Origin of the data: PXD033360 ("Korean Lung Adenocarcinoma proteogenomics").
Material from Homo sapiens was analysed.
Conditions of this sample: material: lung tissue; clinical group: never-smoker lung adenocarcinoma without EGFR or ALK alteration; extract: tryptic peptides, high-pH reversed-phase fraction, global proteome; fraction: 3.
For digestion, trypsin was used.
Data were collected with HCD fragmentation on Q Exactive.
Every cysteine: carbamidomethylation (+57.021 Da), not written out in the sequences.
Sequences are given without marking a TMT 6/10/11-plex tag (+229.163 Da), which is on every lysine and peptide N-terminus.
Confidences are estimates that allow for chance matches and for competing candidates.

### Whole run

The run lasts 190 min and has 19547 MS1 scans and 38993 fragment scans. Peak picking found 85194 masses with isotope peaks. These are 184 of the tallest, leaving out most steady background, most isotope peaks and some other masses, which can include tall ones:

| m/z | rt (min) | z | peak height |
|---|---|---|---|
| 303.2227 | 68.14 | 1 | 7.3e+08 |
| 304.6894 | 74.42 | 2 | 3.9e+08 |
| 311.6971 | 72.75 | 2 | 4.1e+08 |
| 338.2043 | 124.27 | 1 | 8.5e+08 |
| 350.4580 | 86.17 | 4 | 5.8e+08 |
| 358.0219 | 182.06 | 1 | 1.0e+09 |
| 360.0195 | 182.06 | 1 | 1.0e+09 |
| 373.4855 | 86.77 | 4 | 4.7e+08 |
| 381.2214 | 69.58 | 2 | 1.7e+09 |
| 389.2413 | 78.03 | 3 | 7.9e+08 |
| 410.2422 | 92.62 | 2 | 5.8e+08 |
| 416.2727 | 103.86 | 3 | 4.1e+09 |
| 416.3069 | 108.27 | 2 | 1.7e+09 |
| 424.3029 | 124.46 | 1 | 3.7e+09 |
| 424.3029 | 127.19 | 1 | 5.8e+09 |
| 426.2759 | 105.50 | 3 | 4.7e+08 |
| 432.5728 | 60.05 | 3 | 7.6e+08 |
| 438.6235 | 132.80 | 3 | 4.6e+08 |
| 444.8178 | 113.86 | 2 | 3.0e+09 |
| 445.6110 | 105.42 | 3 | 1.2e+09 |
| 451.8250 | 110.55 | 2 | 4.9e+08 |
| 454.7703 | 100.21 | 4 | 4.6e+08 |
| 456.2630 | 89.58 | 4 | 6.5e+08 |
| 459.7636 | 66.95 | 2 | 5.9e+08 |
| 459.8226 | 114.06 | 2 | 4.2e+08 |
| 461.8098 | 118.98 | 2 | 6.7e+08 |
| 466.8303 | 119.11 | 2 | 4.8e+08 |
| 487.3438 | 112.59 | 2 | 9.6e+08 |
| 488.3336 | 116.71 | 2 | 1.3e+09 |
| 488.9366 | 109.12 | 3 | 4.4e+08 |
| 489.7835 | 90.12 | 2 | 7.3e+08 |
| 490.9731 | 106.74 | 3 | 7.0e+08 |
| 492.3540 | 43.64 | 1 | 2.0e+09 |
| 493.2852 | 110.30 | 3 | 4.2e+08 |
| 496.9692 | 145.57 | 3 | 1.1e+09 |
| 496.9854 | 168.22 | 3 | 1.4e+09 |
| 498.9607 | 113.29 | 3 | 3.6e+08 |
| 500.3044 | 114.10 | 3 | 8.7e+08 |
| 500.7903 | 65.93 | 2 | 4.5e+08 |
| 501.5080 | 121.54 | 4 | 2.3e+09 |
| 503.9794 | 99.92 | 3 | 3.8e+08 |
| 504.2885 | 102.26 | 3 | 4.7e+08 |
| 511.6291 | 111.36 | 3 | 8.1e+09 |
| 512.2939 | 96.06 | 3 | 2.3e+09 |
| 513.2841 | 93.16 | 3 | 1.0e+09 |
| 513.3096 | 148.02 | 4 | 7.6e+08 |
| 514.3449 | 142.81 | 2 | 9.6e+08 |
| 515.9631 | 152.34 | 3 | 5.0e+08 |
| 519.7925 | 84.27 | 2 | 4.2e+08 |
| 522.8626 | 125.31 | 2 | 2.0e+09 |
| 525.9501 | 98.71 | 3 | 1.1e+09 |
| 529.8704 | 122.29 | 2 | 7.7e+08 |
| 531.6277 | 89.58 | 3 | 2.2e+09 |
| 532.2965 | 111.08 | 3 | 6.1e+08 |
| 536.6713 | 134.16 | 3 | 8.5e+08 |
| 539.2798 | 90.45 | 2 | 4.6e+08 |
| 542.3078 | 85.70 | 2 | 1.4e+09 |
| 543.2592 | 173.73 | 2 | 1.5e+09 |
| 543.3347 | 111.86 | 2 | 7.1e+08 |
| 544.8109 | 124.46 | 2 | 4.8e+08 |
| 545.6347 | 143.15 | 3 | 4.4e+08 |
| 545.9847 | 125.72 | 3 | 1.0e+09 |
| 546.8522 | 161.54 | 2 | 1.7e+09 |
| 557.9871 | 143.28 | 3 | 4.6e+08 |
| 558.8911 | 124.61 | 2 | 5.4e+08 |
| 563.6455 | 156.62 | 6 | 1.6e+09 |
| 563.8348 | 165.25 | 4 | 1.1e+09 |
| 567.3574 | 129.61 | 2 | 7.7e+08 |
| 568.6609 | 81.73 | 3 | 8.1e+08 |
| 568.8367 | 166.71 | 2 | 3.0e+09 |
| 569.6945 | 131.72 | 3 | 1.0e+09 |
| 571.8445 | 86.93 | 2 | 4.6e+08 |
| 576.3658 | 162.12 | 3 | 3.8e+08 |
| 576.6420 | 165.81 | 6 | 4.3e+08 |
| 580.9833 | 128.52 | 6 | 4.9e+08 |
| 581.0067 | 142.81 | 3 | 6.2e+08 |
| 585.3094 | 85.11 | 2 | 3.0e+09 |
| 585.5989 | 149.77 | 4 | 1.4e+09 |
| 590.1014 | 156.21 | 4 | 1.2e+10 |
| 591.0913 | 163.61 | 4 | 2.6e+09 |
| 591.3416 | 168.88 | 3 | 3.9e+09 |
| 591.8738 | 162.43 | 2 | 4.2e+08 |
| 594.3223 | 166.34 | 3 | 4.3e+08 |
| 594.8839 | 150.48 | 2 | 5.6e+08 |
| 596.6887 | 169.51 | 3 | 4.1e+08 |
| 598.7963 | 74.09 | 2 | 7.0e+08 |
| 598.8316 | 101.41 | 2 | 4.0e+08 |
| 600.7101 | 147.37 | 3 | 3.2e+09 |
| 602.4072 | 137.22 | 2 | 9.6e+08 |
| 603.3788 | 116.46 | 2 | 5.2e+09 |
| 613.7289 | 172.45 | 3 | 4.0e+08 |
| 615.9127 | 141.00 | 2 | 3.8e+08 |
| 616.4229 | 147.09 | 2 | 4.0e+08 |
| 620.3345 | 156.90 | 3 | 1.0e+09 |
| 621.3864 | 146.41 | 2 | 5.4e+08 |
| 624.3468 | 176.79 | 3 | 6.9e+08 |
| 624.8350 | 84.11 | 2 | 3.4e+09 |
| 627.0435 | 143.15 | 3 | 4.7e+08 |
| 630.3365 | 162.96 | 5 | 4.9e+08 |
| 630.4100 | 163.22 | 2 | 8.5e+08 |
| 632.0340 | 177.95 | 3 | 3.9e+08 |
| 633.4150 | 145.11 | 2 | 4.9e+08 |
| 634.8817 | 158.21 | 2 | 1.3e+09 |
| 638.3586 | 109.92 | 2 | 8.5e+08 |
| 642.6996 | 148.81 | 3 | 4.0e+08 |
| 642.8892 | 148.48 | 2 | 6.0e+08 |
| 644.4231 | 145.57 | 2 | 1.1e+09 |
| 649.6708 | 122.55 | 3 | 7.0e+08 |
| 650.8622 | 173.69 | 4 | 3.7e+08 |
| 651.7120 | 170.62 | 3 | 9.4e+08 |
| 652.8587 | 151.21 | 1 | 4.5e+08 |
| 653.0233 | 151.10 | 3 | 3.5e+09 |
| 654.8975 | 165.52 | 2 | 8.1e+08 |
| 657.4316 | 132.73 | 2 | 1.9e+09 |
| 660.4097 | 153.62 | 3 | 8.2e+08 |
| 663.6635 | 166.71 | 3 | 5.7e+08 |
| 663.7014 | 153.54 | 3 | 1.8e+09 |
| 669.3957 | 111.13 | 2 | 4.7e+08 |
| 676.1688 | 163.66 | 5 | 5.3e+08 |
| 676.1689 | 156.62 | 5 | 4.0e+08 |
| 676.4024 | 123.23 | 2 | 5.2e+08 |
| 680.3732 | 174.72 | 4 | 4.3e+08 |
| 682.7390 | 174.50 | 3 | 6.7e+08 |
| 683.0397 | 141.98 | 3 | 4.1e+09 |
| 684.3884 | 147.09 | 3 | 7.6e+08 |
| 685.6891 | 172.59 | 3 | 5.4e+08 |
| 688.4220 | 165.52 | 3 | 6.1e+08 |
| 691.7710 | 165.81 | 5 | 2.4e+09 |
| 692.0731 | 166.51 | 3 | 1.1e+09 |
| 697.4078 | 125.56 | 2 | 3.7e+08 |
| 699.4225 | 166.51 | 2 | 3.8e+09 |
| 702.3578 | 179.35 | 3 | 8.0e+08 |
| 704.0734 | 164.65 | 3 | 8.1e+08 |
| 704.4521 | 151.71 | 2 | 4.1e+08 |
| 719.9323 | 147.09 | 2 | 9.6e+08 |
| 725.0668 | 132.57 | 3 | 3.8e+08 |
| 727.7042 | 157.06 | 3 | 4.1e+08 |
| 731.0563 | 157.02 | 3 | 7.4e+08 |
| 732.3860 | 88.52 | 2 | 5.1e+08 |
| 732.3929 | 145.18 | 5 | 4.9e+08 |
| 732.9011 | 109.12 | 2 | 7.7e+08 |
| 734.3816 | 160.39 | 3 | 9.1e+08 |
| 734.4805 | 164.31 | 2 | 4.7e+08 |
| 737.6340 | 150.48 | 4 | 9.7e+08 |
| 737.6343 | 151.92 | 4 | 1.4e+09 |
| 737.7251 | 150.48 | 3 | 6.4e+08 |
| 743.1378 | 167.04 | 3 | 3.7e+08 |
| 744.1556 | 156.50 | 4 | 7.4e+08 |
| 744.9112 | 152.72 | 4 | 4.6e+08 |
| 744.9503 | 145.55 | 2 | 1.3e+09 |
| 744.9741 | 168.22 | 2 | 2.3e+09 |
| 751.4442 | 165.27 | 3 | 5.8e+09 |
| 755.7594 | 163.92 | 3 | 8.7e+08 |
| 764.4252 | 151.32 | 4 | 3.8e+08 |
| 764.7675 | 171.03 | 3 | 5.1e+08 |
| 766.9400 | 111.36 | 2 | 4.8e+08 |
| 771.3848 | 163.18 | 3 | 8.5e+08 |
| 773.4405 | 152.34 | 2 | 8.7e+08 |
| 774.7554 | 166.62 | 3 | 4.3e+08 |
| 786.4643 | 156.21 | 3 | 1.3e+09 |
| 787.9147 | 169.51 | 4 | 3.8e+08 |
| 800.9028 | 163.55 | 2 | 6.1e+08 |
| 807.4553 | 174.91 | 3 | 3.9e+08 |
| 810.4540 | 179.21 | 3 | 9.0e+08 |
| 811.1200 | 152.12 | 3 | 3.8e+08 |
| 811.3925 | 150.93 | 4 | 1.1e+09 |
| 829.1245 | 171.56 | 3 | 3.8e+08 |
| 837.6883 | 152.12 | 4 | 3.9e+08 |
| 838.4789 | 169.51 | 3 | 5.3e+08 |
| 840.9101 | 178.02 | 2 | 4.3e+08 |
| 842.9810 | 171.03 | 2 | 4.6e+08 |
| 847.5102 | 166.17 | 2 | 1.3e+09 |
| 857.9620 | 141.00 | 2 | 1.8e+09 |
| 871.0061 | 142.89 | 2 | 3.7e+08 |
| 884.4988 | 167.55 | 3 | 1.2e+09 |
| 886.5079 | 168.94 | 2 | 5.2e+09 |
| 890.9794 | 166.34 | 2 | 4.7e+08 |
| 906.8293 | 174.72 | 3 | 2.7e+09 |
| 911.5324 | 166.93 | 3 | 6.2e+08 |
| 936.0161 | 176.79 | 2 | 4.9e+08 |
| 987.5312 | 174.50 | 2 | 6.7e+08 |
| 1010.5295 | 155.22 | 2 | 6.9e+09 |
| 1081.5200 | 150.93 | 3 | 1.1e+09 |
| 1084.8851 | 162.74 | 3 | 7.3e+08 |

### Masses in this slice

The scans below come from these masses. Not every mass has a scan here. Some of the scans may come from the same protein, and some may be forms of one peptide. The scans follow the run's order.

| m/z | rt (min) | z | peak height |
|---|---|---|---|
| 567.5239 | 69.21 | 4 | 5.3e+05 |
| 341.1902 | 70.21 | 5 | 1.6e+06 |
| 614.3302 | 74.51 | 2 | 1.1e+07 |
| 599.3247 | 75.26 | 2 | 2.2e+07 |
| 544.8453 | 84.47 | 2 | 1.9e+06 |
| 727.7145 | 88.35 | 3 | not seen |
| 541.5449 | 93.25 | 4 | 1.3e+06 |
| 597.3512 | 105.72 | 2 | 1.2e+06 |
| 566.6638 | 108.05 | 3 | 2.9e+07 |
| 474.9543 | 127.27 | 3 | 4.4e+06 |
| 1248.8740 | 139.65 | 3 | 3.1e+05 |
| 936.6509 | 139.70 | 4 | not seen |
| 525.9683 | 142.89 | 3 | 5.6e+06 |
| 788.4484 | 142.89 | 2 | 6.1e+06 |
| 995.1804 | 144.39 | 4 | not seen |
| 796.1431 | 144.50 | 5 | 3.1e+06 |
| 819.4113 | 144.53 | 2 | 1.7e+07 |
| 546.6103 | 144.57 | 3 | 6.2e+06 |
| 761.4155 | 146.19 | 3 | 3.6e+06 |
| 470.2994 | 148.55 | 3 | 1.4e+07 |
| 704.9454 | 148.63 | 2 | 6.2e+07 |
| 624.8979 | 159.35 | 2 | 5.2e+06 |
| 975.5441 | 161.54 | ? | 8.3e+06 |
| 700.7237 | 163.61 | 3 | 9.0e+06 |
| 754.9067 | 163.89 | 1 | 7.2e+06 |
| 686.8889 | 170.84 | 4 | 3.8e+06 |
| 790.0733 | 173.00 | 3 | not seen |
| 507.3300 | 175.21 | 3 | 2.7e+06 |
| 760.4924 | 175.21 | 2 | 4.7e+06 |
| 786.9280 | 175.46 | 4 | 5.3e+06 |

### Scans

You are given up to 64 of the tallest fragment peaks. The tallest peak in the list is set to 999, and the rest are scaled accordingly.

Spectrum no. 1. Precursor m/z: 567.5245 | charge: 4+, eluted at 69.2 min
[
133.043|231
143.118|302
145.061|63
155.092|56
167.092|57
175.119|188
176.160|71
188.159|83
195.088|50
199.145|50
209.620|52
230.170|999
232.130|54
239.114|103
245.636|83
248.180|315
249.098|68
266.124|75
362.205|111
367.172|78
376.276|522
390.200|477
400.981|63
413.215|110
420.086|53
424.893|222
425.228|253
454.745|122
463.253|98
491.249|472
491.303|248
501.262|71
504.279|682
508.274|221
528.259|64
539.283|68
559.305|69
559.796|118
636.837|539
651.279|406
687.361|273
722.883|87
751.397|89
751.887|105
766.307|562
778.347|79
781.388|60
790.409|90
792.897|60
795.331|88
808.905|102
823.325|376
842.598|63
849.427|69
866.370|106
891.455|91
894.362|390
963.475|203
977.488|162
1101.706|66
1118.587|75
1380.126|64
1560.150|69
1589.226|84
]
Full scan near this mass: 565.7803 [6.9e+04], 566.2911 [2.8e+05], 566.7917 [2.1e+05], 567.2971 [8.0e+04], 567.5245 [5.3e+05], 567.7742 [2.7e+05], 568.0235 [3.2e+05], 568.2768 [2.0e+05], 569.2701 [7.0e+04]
Possible sequences:
* CTCN(deam)GATHQVTCRDK | 0.99
Peak assignments: imm(C(cam)) 133.043, whole tag 230.170, internal TH 239.114, internal HQ 266.124, a1 362.205, internal THQ 367.172, y1 376.276, b1 390.200, y8+++ 424.893, y8+++ 13C 425.228, y5++ 454.745, a2 463.253, b2 491.249, y2 491.303, y11+++ 501.262, y6++ 504.279, y7-H2O++ 559.305, y7-NH3++ 559.796, y8++ 636.837, b3 651.279, y9++ 687.361, y10++ 722.883, y11++ 751.397, b4 766.307, y4-NH3 790.409, a5 795.331, y12++ 808.905, b5 823.325, a6 866.370, y5-NH3 891.455, b6 894.362, y7-NH3 1118.587

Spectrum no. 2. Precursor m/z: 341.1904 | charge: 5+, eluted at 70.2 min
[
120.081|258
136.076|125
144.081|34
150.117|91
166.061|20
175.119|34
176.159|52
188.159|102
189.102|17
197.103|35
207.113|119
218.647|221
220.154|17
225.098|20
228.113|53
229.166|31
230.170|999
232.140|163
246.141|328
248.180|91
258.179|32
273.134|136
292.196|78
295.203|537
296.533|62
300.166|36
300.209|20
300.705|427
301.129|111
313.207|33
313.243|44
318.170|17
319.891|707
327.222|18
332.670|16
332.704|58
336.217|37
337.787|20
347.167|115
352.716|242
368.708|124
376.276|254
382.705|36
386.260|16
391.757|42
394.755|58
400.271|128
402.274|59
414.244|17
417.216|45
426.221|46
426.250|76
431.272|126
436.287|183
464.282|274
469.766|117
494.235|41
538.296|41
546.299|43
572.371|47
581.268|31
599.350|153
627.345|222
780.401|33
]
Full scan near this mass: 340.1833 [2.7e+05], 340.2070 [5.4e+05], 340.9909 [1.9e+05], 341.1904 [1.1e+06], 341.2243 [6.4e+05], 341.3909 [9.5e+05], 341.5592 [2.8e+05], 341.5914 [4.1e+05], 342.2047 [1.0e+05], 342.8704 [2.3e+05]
Possible sequences:
* PHYHSFDGRK | 0.99
Peak assignments: imm(F) 120.081, imm(Y) 136.076, whole tag 230.170, y2-NH3++ 258.179, y3++ 295.203, b1 327.222, precursor-NH3^5 337.787, y4++ 352.716, y1 376.276, b4++ 382.705, b5-H2O++ 417.216, b5++ 426.221, y5++ 426.250, a2 436.287, b2 464.282, y6++ 469.766, y7++ 538.296, y3-NH3 572.371, a3 599.350, b3 627.345

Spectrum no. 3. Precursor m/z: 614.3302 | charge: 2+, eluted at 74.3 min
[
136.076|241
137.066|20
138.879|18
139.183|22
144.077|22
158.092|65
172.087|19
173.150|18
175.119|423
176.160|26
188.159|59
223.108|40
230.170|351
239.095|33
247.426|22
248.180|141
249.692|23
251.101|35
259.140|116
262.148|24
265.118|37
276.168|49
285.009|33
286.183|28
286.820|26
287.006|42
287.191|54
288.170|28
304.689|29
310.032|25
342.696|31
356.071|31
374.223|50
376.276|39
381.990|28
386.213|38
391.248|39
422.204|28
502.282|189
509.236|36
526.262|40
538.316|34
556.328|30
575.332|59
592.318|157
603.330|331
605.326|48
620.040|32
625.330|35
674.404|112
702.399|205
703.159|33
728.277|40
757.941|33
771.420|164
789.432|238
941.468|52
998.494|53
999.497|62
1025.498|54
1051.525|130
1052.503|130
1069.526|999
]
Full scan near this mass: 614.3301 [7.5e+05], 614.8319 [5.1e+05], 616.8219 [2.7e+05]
Possible sequences:
* GSQTVSYTR | 0.99
Peak assignments: imm(Y) 136.076, y1-NH3 158.092, y1 175.119, internal SY-CO 223.108, whole tag 230.170, internal SY 251.101, y2-NH3 259.140, internal YT 265.118, y2 276.168, b1 287.191, b2 374.223, y3-NH3 422.204, b3 502.282, y4-NH3 509.236, y4 526.262, a4 575.332, b4 603.330, precursor-H2O++ 605.326, y5 625.330, a5 674.404, b5 702.399, b6-H2O 771.420, b6 789.432, y8 941.468

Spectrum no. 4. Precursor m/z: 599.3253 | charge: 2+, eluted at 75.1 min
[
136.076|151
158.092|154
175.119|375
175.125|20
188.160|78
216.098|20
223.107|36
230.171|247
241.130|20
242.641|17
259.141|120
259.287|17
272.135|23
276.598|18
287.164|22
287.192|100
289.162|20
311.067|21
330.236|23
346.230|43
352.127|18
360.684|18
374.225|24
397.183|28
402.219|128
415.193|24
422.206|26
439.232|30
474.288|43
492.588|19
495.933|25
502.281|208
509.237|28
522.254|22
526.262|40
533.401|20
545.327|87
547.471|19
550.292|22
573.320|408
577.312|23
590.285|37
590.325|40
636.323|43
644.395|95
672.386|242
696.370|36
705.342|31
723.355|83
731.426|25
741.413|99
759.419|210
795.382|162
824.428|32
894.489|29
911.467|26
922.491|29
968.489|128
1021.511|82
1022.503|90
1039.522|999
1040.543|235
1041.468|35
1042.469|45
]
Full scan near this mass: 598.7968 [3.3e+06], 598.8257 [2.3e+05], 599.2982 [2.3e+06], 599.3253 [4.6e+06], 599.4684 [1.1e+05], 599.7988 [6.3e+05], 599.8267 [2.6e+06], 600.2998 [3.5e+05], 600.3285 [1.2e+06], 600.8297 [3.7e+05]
Possible sequences:
* GSQAVSYTR | 0.99
Peak assignments: imm(Y) 136.076, y1-NH3 158.092, y1 175.119, internal SQ 216.098, whole tag 230.171, y2-NH3 259.141, b1 287.192, a2 346.230, b2 374.225, y3-NH3 422.206, y3 439.232, a3 474.288, b3 502.281, y4-NH3 509.237, y4 526.262, a4 545.327, b4 573.320, precursor-H2O++ 590.325, a5 644.395, b5 672.386, y6 696.370, a6 731.426, b6-H2O 741.413, b6 759.419, y7 824.428, a7 894.489, y8 911.467, b7 922.491

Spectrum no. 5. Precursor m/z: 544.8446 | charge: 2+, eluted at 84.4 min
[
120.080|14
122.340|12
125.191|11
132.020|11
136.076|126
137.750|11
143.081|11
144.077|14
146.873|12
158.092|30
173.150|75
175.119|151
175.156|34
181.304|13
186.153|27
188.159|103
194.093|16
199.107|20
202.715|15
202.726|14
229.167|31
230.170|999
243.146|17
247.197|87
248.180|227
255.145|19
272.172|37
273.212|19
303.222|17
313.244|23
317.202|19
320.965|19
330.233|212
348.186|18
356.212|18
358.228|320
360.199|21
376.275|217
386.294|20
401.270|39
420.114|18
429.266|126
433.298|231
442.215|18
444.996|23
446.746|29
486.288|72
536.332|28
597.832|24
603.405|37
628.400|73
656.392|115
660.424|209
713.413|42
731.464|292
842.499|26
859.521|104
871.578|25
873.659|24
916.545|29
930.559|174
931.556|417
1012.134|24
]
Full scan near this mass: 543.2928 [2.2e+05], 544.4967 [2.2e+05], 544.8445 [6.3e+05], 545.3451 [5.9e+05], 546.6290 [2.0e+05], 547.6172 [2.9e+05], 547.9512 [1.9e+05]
Possible sequences:
* QAGGIGK | 0.95
Peak assignments: whole tag 230.170, a1 330.233, b1 358.228, y1 376.275, a2 401.270, b2 429.266, y2 433.298, b3 486.288, precursor-NH3++ 536.332, y4 603.405, a5 628.400, b5 656.392, y5 660.424, b6 713.413, y6 731.464

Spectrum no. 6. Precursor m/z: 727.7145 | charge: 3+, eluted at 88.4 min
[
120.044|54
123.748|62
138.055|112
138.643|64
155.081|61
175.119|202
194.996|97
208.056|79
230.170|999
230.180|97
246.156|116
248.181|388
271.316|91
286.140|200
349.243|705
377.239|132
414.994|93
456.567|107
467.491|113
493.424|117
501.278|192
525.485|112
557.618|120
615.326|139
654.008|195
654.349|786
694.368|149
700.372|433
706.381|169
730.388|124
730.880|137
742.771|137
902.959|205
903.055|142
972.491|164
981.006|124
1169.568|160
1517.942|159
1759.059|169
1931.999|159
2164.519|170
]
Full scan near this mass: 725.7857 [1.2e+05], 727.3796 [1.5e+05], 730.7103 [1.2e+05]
Possible sequences: none found

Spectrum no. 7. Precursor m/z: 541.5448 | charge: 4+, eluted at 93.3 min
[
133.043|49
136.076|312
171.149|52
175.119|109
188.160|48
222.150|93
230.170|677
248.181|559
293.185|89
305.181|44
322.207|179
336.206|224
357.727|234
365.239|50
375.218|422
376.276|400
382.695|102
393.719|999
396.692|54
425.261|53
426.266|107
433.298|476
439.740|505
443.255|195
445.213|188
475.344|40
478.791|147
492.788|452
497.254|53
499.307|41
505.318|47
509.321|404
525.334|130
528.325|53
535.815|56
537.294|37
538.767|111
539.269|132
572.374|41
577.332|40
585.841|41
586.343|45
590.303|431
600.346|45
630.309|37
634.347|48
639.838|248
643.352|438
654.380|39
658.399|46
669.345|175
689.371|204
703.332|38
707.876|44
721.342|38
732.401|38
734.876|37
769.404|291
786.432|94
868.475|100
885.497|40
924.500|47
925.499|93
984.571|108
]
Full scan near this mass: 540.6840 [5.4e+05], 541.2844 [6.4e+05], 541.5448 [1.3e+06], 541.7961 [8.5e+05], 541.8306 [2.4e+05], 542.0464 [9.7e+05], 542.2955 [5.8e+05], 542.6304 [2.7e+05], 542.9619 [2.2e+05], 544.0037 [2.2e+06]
Possible sequences:
* GRVEDVVVSDECRGK | 0.99
Peak assignments: imm(C(cam)) 133.043, b2++ 222.150, whole tag 230.170, b4++ 336.206, y4++ 375.218, y1 376.276, b5++ 393.719, b2-NH3 426.266, y2 433.298, y5++ 439.740, b6++ 443.255, b7++ 492.788, y6++ 497.254, b3-NH3 525.334, precursor-NH3++++ 537.294, y3-NH3 572.374, b9++ 585.841, b9++ 13C 586.343, y8++ 590.303, b10-H2O++ 634.347, y9++ 639.838, b10++ 643.352, b4-NH3 654.380, y10++ 689.371, b11++ 707.876, y4-NH3 732.401, b5-NH3 769.404, b5 786.432, b6-NH3 868.475, b6 885.497, b7 984.571

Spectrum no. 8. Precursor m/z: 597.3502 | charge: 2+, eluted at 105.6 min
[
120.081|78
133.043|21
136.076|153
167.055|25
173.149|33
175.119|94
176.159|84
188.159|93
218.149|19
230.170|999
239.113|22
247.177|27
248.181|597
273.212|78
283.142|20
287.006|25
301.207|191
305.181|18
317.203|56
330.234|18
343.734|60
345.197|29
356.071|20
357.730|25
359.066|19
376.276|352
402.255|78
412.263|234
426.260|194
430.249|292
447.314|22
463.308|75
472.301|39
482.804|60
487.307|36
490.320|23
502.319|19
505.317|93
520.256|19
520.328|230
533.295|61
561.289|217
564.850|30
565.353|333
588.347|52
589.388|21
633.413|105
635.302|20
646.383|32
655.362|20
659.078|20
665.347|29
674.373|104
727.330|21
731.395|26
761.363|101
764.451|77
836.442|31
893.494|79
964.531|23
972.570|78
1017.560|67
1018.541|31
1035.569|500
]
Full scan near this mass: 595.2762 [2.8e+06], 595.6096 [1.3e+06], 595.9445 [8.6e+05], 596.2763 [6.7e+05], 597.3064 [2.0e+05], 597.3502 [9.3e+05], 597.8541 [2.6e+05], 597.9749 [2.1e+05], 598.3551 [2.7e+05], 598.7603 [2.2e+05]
Possible sequences:
* AEMIGSK | 0.99
Peak assignments: whole tag 230.170, a1 273.212, b1 301.207, y1 376.276, a2 402.255, b2 430.249, y2 463.308, y3-H2O 502.319, y3 520.328, a3 533.295, b3 561.289, precursor-H2O++ 588.347, y4 633.413, a4 646.383, b4 674.373, b5 731.395, y5 764.451, y6 893.494

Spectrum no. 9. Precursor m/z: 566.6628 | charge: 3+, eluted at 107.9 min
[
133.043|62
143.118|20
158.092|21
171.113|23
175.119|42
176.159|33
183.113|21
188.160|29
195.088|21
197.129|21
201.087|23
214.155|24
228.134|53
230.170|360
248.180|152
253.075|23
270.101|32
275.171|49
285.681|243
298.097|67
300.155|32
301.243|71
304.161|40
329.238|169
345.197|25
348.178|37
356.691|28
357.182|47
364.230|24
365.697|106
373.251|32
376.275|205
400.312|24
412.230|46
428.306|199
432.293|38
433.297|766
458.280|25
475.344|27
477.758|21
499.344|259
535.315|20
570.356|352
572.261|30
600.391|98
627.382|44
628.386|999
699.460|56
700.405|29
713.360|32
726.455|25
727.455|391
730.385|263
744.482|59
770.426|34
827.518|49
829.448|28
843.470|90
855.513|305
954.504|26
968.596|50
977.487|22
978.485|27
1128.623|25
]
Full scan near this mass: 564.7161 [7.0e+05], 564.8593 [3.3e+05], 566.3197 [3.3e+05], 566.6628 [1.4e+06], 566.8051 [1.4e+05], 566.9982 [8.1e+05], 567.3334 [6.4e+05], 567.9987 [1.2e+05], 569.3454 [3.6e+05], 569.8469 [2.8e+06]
Possible sequences:
* VVAEVQICHGK | 0.99
Peak assignments: imm(C(cam)) 133.043, internal VA-CO 143.118, internal VA 171.113, internal HG 195.088, internal AE 201.087, internal VQ 228.134, whole tag 230.170, internal CH-CO 270.101, y3++ 285.681, internal CH 298.097, internal VAE 300.155, a1 301.243, b1 329.238, y4-NH3++ 357.182, y4++ 365.697, y1 376.275, a2 400.312, b2 428.306, y2 433.297, y6-NH3++ 477.758, b3 499.344, y3 570.356, a4 600.391, b4 628.386, a5 699.460, y4-NH3 713.360, b5 727.455, y4 730.385, a6 827.518, y5 843.470, b6 855.513, y6-NH3 954.504, b7 968.596, b8 1128.623

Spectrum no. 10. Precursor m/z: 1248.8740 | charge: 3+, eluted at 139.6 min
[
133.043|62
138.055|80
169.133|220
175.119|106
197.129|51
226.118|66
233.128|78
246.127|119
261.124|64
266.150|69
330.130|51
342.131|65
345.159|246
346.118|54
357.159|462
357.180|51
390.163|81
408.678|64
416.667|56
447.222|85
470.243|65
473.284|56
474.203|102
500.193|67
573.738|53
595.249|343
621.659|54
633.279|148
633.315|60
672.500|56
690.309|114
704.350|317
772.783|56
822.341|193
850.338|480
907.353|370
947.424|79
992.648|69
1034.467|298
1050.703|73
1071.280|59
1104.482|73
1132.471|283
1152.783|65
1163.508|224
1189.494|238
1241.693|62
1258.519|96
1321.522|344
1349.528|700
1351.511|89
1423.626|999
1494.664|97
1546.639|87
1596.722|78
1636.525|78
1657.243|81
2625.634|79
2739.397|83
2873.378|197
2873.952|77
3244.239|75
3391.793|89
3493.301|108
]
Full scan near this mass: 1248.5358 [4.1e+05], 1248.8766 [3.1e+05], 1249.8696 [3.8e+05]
Possible sequences:
* GCGEGCGPQGCPVCLAEETAPYESNEACGQLR via the M+2 peak | 0.99
Peak assignments: imm(C(cam)) 133.043, internal PV-CO 169.133, y1 175.119, internal PV 197.129, internal PQ 226.118, internal PY-CO 233.128, internal PY 261.124, internal AEE 330.130, internal CLA 345.159, internal QGC 346.118, internal CPV 357.159, internal PYE 390.163, b2 447.222, internal PVCL 470.243, y4 473.284, internal CLAE 474.203, b4 633.279, y5 633.315, b5 690.309, y6 704.350, a6 822.341, b6 850.338, b7 907.353, y9 1034.467, a9 1104.482, b9 1132.471, y10 1163.508, b10 1189.494, a11 1321.522, b11 1349.528, y12 1423.626, y13 1494.664, y28-H2O++ 1546.639

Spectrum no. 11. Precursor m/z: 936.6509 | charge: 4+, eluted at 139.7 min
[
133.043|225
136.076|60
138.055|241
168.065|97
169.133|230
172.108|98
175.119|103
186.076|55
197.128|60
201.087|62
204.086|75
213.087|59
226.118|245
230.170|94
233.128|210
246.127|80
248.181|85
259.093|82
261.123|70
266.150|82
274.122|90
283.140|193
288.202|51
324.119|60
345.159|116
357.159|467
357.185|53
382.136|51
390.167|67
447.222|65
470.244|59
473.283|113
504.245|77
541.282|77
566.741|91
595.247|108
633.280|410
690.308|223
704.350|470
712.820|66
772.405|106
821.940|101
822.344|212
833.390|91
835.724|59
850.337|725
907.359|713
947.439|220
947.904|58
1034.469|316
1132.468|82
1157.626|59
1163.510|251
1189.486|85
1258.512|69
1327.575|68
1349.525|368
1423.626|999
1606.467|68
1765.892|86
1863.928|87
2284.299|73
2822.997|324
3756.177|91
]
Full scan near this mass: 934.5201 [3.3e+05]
Possible sequences:
* GCGEGCGPQGCPVCLAEETAPYESNEACGQLR via the M+1 peak | 0.99
Peak assignments: imm(C(cam)) 133.043, imm(Y) 136.076, internal PV-CO 169.133, y1 175.119, internal PV 197.128, internal AE 201.087, internal PQ 226.118, whole tag 230.170, internal PY-CO 233.128, internal CL-CO 246.127, internal EE 259.093, internal PY 261.123, internal CL 274.122, internal GPQ 283.140, y2 288.202, internal CLA 345.159, internal CPV 357.159, internal PYE 390.167, b2 447.222, internal PVCL 470.244, y4 473.283, b3 504.245, internal PVCLA 541.282, b4 633.280, b5 690.308, y6 704.350, a6 822.344, y7 833.390, b6 850.337, b7 907.359, y8 947.439, y9 1034.469, b9 1132.468, y10 1163.510, b10 1189.486, b11 1349.525, y12 1423.626

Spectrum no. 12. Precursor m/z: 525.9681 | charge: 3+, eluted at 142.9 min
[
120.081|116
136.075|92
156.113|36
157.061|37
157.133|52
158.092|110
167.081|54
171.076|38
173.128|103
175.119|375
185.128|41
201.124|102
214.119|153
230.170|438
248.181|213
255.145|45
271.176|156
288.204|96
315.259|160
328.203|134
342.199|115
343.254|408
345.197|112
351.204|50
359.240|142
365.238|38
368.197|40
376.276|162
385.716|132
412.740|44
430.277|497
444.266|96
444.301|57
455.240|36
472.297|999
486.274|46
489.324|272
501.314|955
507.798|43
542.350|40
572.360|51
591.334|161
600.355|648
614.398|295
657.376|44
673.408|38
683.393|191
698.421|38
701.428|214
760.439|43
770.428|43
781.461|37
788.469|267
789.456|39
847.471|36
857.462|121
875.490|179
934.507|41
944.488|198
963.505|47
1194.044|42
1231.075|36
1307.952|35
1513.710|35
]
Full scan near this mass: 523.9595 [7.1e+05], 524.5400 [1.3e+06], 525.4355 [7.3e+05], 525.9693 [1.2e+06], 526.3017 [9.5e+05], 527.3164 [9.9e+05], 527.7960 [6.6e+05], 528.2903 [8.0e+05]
Possible sequences:
* LEQTSSSLAAALR | 0.99
Peak assignments: internal LA-CO 157.133, y1-NH3 158.092, internal SL-CO 173.128, y1 175.119, internal LA 185.128, internal SL 201.124, internal AAA 214.119, whole tag 230.170, y2-NH3 271.176, y2 288.204, a1 315.259, b1 343.254, y3 359.240, y4 430.277, a2 444.301, b2 472.297, y5 501.314, a3 572.360, b3 600.355, y6 614.398, b4-H2O 683.393, y7 701.428, b5-H2O 770.428, y8 788.469, b6-H2O 857.462, y9 875.490, b7-H2O 944.488

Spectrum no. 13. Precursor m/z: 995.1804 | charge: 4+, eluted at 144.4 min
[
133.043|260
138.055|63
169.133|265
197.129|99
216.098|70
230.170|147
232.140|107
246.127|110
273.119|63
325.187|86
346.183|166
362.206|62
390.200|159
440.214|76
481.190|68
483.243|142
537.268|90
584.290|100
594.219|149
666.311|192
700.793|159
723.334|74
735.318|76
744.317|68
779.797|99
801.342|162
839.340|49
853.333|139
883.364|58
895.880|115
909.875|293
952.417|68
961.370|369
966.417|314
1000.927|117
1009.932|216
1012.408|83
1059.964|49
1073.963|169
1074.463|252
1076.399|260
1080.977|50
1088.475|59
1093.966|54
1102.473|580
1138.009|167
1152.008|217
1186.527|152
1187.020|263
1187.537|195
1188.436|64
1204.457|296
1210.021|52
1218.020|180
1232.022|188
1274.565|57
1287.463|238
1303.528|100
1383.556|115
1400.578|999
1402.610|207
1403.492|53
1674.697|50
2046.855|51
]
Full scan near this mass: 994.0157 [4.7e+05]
Possible sequences:
* CFEGCECDDRFLLSQGVCIPVQDCGCTHNGR via the M+2 peak | 0.99
Peak assignments: imm(C(cam)) 133.043, internal PV-CO 169.133, internal PV 197.129, internal SQ 216.098, whole tag 230.170, y2 232.140, internal SQG 273.119, internal PVQ 325.187, y3 346.183, a1 362.206, b1 390.200, internal PVQD 440.214, y8++ 481.190, y4 483.243, b2 537.268, y5 584.290, y10-NH3++ 594.219, b3 666.311, y12++ 700.793, b4 723.334, y6 744.317, b10++ 779.797, y7 801.342, b11++ 853.333, b5 883.364, b12++ 909.875, y8 961.370, b13++ 966.417, b14-H2O++ 1000.927, b14++ 1009.932, b6 1012.408, b15++ 1073.963, b15++ 13C 1074.463, y9 1076.399, b16-NH3++ 1093.966, b16++ 1102.473, b17++ 1152.008, y10 1204.457, b18++ 1232.022, b8 1287.463, y11 1303.528, y12-NH3 1383.556, y12 1400.578

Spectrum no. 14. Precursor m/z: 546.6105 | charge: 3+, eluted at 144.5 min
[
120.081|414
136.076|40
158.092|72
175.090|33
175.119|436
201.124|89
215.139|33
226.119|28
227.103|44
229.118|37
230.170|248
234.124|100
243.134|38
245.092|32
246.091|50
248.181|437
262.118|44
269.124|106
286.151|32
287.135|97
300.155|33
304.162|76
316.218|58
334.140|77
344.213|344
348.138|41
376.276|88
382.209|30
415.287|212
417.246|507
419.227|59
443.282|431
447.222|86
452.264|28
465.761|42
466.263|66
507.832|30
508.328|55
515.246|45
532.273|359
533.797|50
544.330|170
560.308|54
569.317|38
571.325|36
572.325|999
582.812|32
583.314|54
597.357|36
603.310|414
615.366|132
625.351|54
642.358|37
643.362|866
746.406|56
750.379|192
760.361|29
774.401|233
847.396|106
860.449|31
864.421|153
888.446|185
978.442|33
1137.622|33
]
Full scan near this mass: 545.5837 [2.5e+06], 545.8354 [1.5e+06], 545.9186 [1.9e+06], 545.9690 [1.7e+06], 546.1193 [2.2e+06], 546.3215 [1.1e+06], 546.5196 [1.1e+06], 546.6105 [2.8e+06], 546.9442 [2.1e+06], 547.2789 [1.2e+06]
Possible sequences:
* NVEAMNFADIER | 0.99
Peak assignments: imm(F) 120.081, y1-NH3 158.092, y1 175.119, internal VE-CO 201.124, internal IE-CO 215.139, internal VE 229.118, whole tag 230.170, internal NF-CO 234.124, internal IE 243.134, internal MN 246.091, internal NF 262.118, y2-H2O 286.151, y2-NH3 287.135, internal VEA 300.155, y2 304.162, a1 316.218, internal FAD 334.140, b1 344.213, a2 415.287, y3 417.246, b2 443.282, internal FADI 447.222, y4-NH3 515.246, y4 532.273, a3 544.330, b3 572.325, y5 603.310, a4 615.366, b4-H2O 625.351, b4 643.362, a5 746.406, y6 750.379, b5 774.401, y7-NH3 847.396, a6 860.449, y7 864.421, b6 888.446, y8-NH3 978.442

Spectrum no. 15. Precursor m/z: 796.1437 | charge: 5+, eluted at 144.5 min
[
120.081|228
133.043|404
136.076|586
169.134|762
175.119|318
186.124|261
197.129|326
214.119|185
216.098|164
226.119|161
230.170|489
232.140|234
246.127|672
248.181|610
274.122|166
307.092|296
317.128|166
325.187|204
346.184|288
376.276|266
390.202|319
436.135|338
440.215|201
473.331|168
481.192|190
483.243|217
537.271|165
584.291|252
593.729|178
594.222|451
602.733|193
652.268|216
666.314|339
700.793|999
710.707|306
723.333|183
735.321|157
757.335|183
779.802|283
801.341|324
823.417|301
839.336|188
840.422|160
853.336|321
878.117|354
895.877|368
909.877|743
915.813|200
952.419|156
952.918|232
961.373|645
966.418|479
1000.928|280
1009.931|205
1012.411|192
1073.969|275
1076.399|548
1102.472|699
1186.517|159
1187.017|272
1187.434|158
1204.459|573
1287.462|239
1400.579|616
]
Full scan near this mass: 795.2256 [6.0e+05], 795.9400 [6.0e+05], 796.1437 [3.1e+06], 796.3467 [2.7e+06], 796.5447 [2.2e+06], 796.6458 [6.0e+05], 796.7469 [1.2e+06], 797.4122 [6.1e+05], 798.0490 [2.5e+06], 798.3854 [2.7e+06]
Possible sequences:
* CFEGCECDDRFLLSQGVCIPVQDCGCTHNGR via the M+1 peak | 0.99
Peak assignments: imm(F) 120.081, imm(C(cam)) 133.043, internal PV-CO 169.134, y1 175.119, internal PV 197.129, internal SQ 216.098, whole tag 230.170, y2 232.140, internal CI-CO 246.127, internal CI 274.122, internal GVC 317.128, internal PVQ 325.187, y3 346.184, b1 390.202, internal PVQD 440.215, y8++ 481.192, y4 483.243, b2 537.271, y5 584.291, y10-H2O++ 593.729, y10-NH3++ 594.222, y10++ 602.733, y11++ 652.268, b3 666.314, y12++ 700.793, b4 723.333, y13++ 757.335, b10++ 779.802, y7 801.341, b11++ 853.336, b12++ 909.877, y8 961.373, b13++ 966.418, b14-H2O++ 1000.928, b14++ 1009.931, b6 1012.411, b15++ 1073.969, y9 1076.399, b16++ 1102.472, y10-NH3 1187.434, y10 1204.459, b8 1287.462, y12 1400.579

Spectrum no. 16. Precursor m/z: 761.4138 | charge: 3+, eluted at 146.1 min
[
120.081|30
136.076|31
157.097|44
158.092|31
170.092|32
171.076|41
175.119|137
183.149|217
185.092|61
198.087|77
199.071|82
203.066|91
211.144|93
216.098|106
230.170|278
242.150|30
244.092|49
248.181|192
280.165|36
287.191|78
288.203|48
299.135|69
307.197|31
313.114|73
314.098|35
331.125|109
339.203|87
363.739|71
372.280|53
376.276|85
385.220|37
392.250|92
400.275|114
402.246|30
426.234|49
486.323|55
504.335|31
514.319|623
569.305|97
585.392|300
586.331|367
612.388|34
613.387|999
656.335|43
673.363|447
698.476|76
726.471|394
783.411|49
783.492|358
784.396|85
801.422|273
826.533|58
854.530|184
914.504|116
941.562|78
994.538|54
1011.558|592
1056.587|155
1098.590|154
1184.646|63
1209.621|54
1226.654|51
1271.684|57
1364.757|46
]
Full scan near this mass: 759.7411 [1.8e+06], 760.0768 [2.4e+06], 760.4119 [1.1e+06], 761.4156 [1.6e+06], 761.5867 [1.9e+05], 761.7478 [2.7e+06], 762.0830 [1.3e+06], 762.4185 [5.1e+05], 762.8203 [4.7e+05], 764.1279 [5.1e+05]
Possible sequences:
* GLNVIGASDQSPLQSPSNLR | 0.99
Peak assignments: internal SP-CO 157.097, y1-NH3 158.092, y1 175.119, internal PL-CO 183.149, internal SP 185.092, internal QS-H2O 198.087, internal SD 203.066, internal PL 211.144, internal QS 216.098, whole tag 230.170, internal LQ 242.150, internal DQ 244.092, b1 287.191, y2 288.203, internal PSN 299.135, internal SDQ-H2O 313.114, internal SDQ 331.125, internal PLQ 339.203, a2 372.280, y3-NH3 385.220, b2 400.275, y3 402.246, internal QSPL 426.234, a3 486.323, b3 514.319, y5-NH3 569.305, a4 585.392, y5 586.331, b4 613.387, y6-NH3 656.335, y6 673.363, a5 698.476, b5 726.471, y7-H2O 783.411, b6 783.492, y7-NH3 784.396, y7 801.422, a7 826.533, b7 854.530, y8 914.504, b8 941.562, y9-NH3 994.538, y9 1011.558, b9 1056.587, y10 1098.590, b10 1184.646, y11-NH3 1209.621, y11 1226.654, b11 1271.684

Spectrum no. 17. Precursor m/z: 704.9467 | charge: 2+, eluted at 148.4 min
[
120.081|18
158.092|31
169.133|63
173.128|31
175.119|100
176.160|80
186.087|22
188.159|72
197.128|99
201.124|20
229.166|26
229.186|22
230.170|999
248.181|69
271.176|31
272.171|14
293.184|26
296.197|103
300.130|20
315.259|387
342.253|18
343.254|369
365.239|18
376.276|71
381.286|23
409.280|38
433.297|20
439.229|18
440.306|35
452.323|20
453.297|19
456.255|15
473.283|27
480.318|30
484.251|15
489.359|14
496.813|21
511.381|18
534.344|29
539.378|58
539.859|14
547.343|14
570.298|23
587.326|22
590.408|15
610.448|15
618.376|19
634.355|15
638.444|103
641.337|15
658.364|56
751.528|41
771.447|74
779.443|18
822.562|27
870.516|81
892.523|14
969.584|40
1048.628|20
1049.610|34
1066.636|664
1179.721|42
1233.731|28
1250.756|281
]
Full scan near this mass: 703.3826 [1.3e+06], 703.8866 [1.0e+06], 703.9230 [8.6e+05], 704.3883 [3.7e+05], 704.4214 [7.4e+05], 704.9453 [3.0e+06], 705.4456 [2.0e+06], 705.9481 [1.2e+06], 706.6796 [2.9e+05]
Possible sequences:
* LPVVLANGQIR | 0.99
Peak assignments: y1-NH3 158.092, internal PV-CO 169.133, y1 175.119, internal AN 186.087, internal PV 197.128, whole tag 230.170, y2-NH3 271.176, internal PVV 296.197, internal NGQ 300.130, a1 315.259, b1 343.254, internal PVVL 409.280, b2 440.306, y4-NH3 456.255, y4 473.283, internal PVVLA 480.318, a3 511.381, b3 539.378, y5-NH3 570.298, y5 587.326, a4 610.448, b4 638.444, y6-NH3 641.337, y6 658.364, b5 751.528, y7 771.447, b6 822.562, y8 870.516, y9 969.584, y10-NH3 1049.610, y10 1066.636

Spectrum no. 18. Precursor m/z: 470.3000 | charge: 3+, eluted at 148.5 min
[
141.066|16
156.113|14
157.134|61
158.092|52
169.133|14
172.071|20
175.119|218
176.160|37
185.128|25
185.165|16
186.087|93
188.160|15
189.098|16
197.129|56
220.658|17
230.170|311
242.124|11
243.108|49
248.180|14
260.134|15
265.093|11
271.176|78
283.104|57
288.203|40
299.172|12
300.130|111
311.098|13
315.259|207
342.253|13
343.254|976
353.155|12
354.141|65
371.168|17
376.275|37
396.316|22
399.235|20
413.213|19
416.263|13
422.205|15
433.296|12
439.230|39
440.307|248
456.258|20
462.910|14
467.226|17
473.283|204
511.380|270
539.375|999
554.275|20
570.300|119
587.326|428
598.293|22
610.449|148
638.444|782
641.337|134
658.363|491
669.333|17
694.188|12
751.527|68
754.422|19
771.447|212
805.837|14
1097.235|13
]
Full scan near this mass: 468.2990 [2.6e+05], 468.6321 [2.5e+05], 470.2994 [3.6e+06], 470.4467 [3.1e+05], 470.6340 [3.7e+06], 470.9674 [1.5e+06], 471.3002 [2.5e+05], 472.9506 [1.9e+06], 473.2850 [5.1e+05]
The same neutral mass as scan 17, at another charge and at about the same time. Shared peaks include that scan's b3, b4, b5, y1, y4, y5, y6 and y7.
Possible sequences:
* LPVVLANGQIR | 0.99
Peak assignments: internal LA-CO 157.134, y1-NH3 158.092, internal PV-CO 169.133, internal NG 172.071, y1 175.119, internal LA 185.128, internal AN 186.087, internal PV 197.129, whole tag 230.170, internal ANG 243.108, y2-NH3 271.176, y2 288.203, internal LAN 299.172, internal NGQ 300.130, a1 315.259, b1 343.254, internal ANGQ 371.168, y3-NH3 399.235, internal NGQI 413.213, y3 416.263, b2 440.307, y4-NH3 456.258, y4 473.283, a3 511.380, b3 539.375, y5-NH3 570.300, y5 587.326, a4 610.449, b4 638.444, y6-NH3 641.337, y6 658.363, b5 751.527, y7-NH3 754.422, y7 771.447

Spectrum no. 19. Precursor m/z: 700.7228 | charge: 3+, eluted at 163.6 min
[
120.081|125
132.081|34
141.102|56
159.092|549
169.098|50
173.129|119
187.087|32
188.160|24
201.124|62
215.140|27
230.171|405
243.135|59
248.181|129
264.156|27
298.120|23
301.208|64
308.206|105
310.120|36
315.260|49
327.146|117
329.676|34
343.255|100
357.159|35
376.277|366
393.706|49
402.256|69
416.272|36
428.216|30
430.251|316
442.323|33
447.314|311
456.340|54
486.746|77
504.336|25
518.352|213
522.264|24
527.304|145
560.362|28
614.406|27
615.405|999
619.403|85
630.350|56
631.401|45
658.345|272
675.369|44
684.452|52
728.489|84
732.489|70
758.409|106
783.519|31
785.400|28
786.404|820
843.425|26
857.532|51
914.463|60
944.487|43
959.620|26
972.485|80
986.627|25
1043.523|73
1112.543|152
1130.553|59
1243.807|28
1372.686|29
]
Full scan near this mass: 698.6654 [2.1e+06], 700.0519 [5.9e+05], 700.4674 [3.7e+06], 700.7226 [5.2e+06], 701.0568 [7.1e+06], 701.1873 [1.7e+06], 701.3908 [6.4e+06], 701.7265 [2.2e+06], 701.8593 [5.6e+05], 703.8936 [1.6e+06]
Possible sequences:
* AEPMQWASLELPAAK | 0.99
Peak assignments: internal PA-CO 141.102, imm(W) 159.092, internal PA 169.098, internal SL-CO 173.129, internal SL 201.124, internal LE-CO 215.140, whole tag 230.171, internal LE 243.135, b1 301.208, y4++ 308.206, internal PMQ 357.159, y1 376.277, a2 402.256, b2 430.251, y2 447.314, y3 518.352, b3 527.304, y4 615.405, a4 630.350, b4 658.345, y5 728.489, a5 758.409, b5 786.404, y6 857.532, a6 944.487, b6 972.485, b7 1043.523, b8-H2O 1112.543, b8 1130.553, b10 1372.686

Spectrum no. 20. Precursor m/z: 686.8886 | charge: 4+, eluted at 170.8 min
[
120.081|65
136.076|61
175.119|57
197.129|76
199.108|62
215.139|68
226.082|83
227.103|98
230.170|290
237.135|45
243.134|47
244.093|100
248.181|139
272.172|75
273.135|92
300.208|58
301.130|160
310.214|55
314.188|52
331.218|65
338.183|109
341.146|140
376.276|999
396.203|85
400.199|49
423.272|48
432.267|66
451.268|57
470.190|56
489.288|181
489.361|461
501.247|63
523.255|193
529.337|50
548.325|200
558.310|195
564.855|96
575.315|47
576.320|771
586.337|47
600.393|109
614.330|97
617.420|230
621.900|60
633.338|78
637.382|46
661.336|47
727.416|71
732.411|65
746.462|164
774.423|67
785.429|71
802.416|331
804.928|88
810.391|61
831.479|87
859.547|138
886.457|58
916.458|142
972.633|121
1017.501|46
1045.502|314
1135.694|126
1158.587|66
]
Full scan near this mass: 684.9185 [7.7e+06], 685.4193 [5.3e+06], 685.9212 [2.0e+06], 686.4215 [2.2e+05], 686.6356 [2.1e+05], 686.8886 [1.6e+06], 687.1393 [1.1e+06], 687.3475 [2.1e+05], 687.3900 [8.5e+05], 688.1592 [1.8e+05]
Possible sequences:
* TTGSPENEILTVHYLLEQIK via the M+1 peak | 0.99
Peak assignments: imm(Y) 136.076, internal LT-H2O 197.129, internal PE-CO 199.108, internal LT 215.139, internal EN-H2O 226.082, internal PE 227.103, whole tag 230.170, internal VH 237.135, internal EI 243.134, internal EN 244.093, internal HY-CO 273.135, internal HY 301.130, b1 331.218, internal TVH 338.183, internal PEN 341.146, y1 376.276, internal VHY 400.199, b2 432.267, internal LTVH 451.268, internal PENE 470.190, b3 489.288, y2 489.361, internal TVHY 501.247, a4 548.325, b4-H2O 558.310, b4 576.320, y3-NH3 600.393, y3 617.420, y4 746.462, a6 774.423, b6 802.416, b13++ 804.928, y5 859.547, b14++ 886.457, b7 916.458, y6 972.633, a8 1017.501, b8 1045.502, y7 1135.694, b9 1158.587

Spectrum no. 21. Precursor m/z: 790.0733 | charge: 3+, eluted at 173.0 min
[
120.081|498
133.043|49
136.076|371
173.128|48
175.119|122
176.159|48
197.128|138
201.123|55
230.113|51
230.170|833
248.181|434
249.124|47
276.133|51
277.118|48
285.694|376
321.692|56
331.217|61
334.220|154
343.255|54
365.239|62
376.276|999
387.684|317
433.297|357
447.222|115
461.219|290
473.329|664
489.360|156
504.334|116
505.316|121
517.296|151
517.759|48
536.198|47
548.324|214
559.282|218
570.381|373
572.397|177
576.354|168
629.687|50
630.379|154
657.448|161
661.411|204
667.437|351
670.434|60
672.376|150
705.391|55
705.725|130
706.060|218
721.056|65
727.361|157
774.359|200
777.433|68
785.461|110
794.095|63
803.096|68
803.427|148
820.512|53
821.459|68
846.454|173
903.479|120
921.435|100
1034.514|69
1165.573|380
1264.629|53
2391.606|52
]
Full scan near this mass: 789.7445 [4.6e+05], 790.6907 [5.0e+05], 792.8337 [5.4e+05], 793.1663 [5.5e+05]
Possible sequences:
* TWLTN(deam)GFDVFECPPPK via the M+1 peak | 0.55
Peak assignments: imm(F) 120.081, imm(C(cam)) 133.043, whole tag 230.170, y3++ 285.694, b1 331.217, y4++ 334.220, y1 376.276, y2 473.329, b2 517.296, y3 570.381, b3 630.379, y4 667.437, b5 846.454, b6 903.479, b8 1165.573, b9 1264.629

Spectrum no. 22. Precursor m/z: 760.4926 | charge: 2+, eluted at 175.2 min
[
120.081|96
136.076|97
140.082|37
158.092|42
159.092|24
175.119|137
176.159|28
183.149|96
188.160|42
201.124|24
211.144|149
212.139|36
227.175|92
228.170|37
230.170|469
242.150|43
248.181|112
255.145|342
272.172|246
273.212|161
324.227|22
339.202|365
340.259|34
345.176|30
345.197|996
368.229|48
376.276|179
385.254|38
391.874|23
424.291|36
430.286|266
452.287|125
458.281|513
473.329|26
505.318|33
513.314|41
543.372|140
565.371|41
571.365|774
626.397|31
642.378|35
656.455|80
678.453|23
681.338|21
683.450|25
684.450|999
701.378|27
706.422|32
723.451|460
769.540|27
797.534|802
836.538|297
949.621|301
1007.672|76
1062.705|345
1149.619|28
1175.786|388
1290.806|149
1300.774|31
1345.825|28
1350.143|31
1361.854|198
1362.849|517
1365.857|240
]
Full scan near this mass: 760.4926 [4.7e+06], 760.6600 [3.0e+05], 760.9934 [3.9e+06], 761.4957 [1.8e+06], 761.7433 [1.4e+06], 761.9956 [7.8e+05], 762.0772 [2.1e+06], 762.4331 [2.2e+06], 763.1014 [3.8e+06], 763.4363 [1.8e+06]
Possible sequences:
* DILLLPLQLPR | 0.99
Peak assignments: y1-NH3 158.092, y1 175.119, internal LP-CO 183.149, internal LP 211.144, internal IL 227.175, whole tag 230.170, internal LQ 242.150, y2-NH3 255.145, y2 272.172, internal LLP 324.227, internal PLQ 339.202, internal ILL 340.259, b1 345.197, y3-NH3 368.229, y3 385.254, a2 430.286, internal LPLQ 452.287, b2 458.281, y4 513.314, a3 543.372, b3 571.365, y5 626.397, a4 656.455, b4 684.450, y6-NH3 706.422, y6 723.451, a5 769.540, b5 797.534, y7 836.538, y8 949.621, b7 1007.672, y9 1062.705, y10 1175.786

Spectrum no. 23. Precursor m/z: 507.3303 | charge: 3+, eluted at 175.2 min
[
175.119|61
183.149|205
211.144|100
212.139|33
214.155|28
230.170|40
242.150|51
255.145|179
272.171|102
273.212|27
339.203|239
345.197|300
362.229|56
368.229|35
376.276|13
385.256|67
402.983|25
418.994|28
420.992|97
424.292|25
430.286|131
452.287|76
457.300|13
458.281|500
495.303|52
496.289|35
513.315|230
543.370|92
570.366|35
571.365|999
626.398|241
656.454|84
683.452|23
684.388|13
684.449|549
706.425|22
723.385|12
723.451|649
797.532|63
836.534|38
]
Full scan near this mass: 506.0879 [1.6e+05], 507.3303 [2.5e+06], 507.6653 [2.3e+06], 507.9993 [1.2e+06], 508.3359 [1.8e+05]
The same neutral mass as scan 22, at another charge and at about the same time. Recurring here: scan 22's b5, y1, y2, y3, y4, y5, y6 and y7.
Possible sequences:
* DILLLPLQLPR | 0.99
Peak assignments: y1 175.119, internal LP-CO 183.149, internal LP 211.144, internal LQ-CO 214.155, whole tag 230.170, internal LQ 242.150, y2-NH3 255.145, y2 272.171, internal PLQ 339.203, b1 345.197, y6++ 362.229, y3-NH3 368.229, y3 385.256, a2 430.286, internal LPLQ 452.287, b2 458.281, y4-H2O 495.303, y4-NH3 496.289, y4 513.315, a3 543.370, b3 571.365, y5 626.398, a4 656.454, b4 684.449, y6-NH3 706.425, y6 723.451, b5 797.532, y7 836.534

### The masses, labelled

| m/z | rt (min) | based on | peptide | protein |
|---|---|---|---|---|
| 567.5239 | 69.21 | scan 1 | CTCN(deam)GATHQVTCRDK | FCGBP |
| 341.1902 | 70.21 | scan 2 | PHYHSFDGRK | FCGBP |
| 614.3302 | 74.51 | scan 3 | GSQTVSYTR | FCGBP |
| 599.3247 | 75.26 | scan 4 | GSQAVSYTR | FCGBP |
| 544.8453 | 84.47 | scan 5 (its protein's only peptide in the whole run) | QAGGIGK | WASH2P (or a close relative) (rests on one peptide) |
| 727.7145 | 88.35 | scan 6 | unknown | - |
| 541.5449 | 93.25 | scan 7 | GRVEDVVVSDECRGK | GNPNAT1 |
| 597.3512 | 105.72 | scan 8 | AEMIGSK | FCGBP |
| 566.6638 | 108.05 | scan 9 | VVAEVQICHGK | FCGBP |
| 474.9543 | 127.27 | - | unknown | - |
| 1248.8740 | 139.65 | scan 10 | GCGEGCGPQGCPVCLAEETAPYESNEACGQLR via the M+2 peak | FCGBP |
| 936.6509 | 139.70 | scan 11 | GCGEGCGPQGCPVCLAEETAPYESNEACGQLR via the M+1 peak | FCGBP |
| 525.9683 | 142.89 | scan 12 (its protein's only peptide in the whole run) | LEQTSSSLAAALR | CASKIN2 (rests on one peptide) |
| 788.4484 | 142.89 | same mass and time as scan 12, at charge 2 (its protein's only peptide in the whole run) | LEQTSSSLAAALR | CASKIN2 (rests on one peptide) |
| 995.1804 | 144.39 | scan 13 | CFEGCECDDRFLLSQGVCIPVQDCGCTHNGR via the M+2 peak | FCGBP |
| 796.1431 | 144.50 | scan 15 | CFEGCECDDRFLLSQGVCIPVQDCGCTHNGR via the M+1 peak | FCGBP |
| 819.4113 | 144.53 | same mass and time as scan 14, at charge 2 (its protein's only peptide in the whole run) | NVEAMNFADIER | DLST (rests on one peptide) |
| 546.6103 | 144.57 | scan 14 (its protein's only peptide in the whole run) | NVEAMNFADIER | DLST (rests on one peptide) |
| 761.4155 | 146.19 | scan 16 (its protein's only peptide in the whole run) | GLNVIGASDQSPLQSPSNLR | PLEKHA5 (rests on one peptide) |
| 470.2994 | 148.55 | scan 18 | LPVVLANGQIR | FCGBP |
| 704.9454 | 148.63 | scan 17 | LPVVLANGQIR | FCGBP |
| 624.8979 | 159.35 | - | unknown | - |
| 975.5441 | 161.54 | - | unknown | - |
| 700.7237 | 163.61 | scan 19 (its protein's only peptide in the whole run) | AEPMQWASLELPAAK | CHORDC1 (rests on one peptide) |
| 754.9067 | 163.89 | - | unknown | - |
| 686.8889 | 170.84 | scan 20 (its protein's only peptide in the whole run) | TTGSPENEILTVHYLLEQIK via the M+1 peak | ERMP1 (rests on one peptide) |
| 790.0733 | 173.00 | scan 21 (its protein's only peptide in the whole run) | TWLTN(deam)GFDVFECPPPK via the M+1 peak (uncertain) | CORO2A, if the peptide is right (rests on one peptide) |
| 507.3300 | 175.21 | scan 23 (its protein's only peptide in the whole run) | DILLLPLQLPR | RIN1 (rests on one peptide) |
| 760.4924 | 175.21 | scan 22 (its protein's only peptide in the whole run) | DILLLPLQLPR | RIN1 (rests on one peptide) |
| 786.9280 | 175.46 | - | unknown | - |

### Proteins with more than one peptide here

- Scans 1, 2, 3, 4, 8, 9, 10, 11, 13, 15, 17 and 18: 9 peptides of IgGFc-binding protein (FCGBP, Q9Y6R7). These scans cover residues 96-102, 824-838, 913-921, 1338-1348, 1679-1688, 2122-2130, 5023-5054, 5151-5181 and 5277-5287 of its 5405 residues.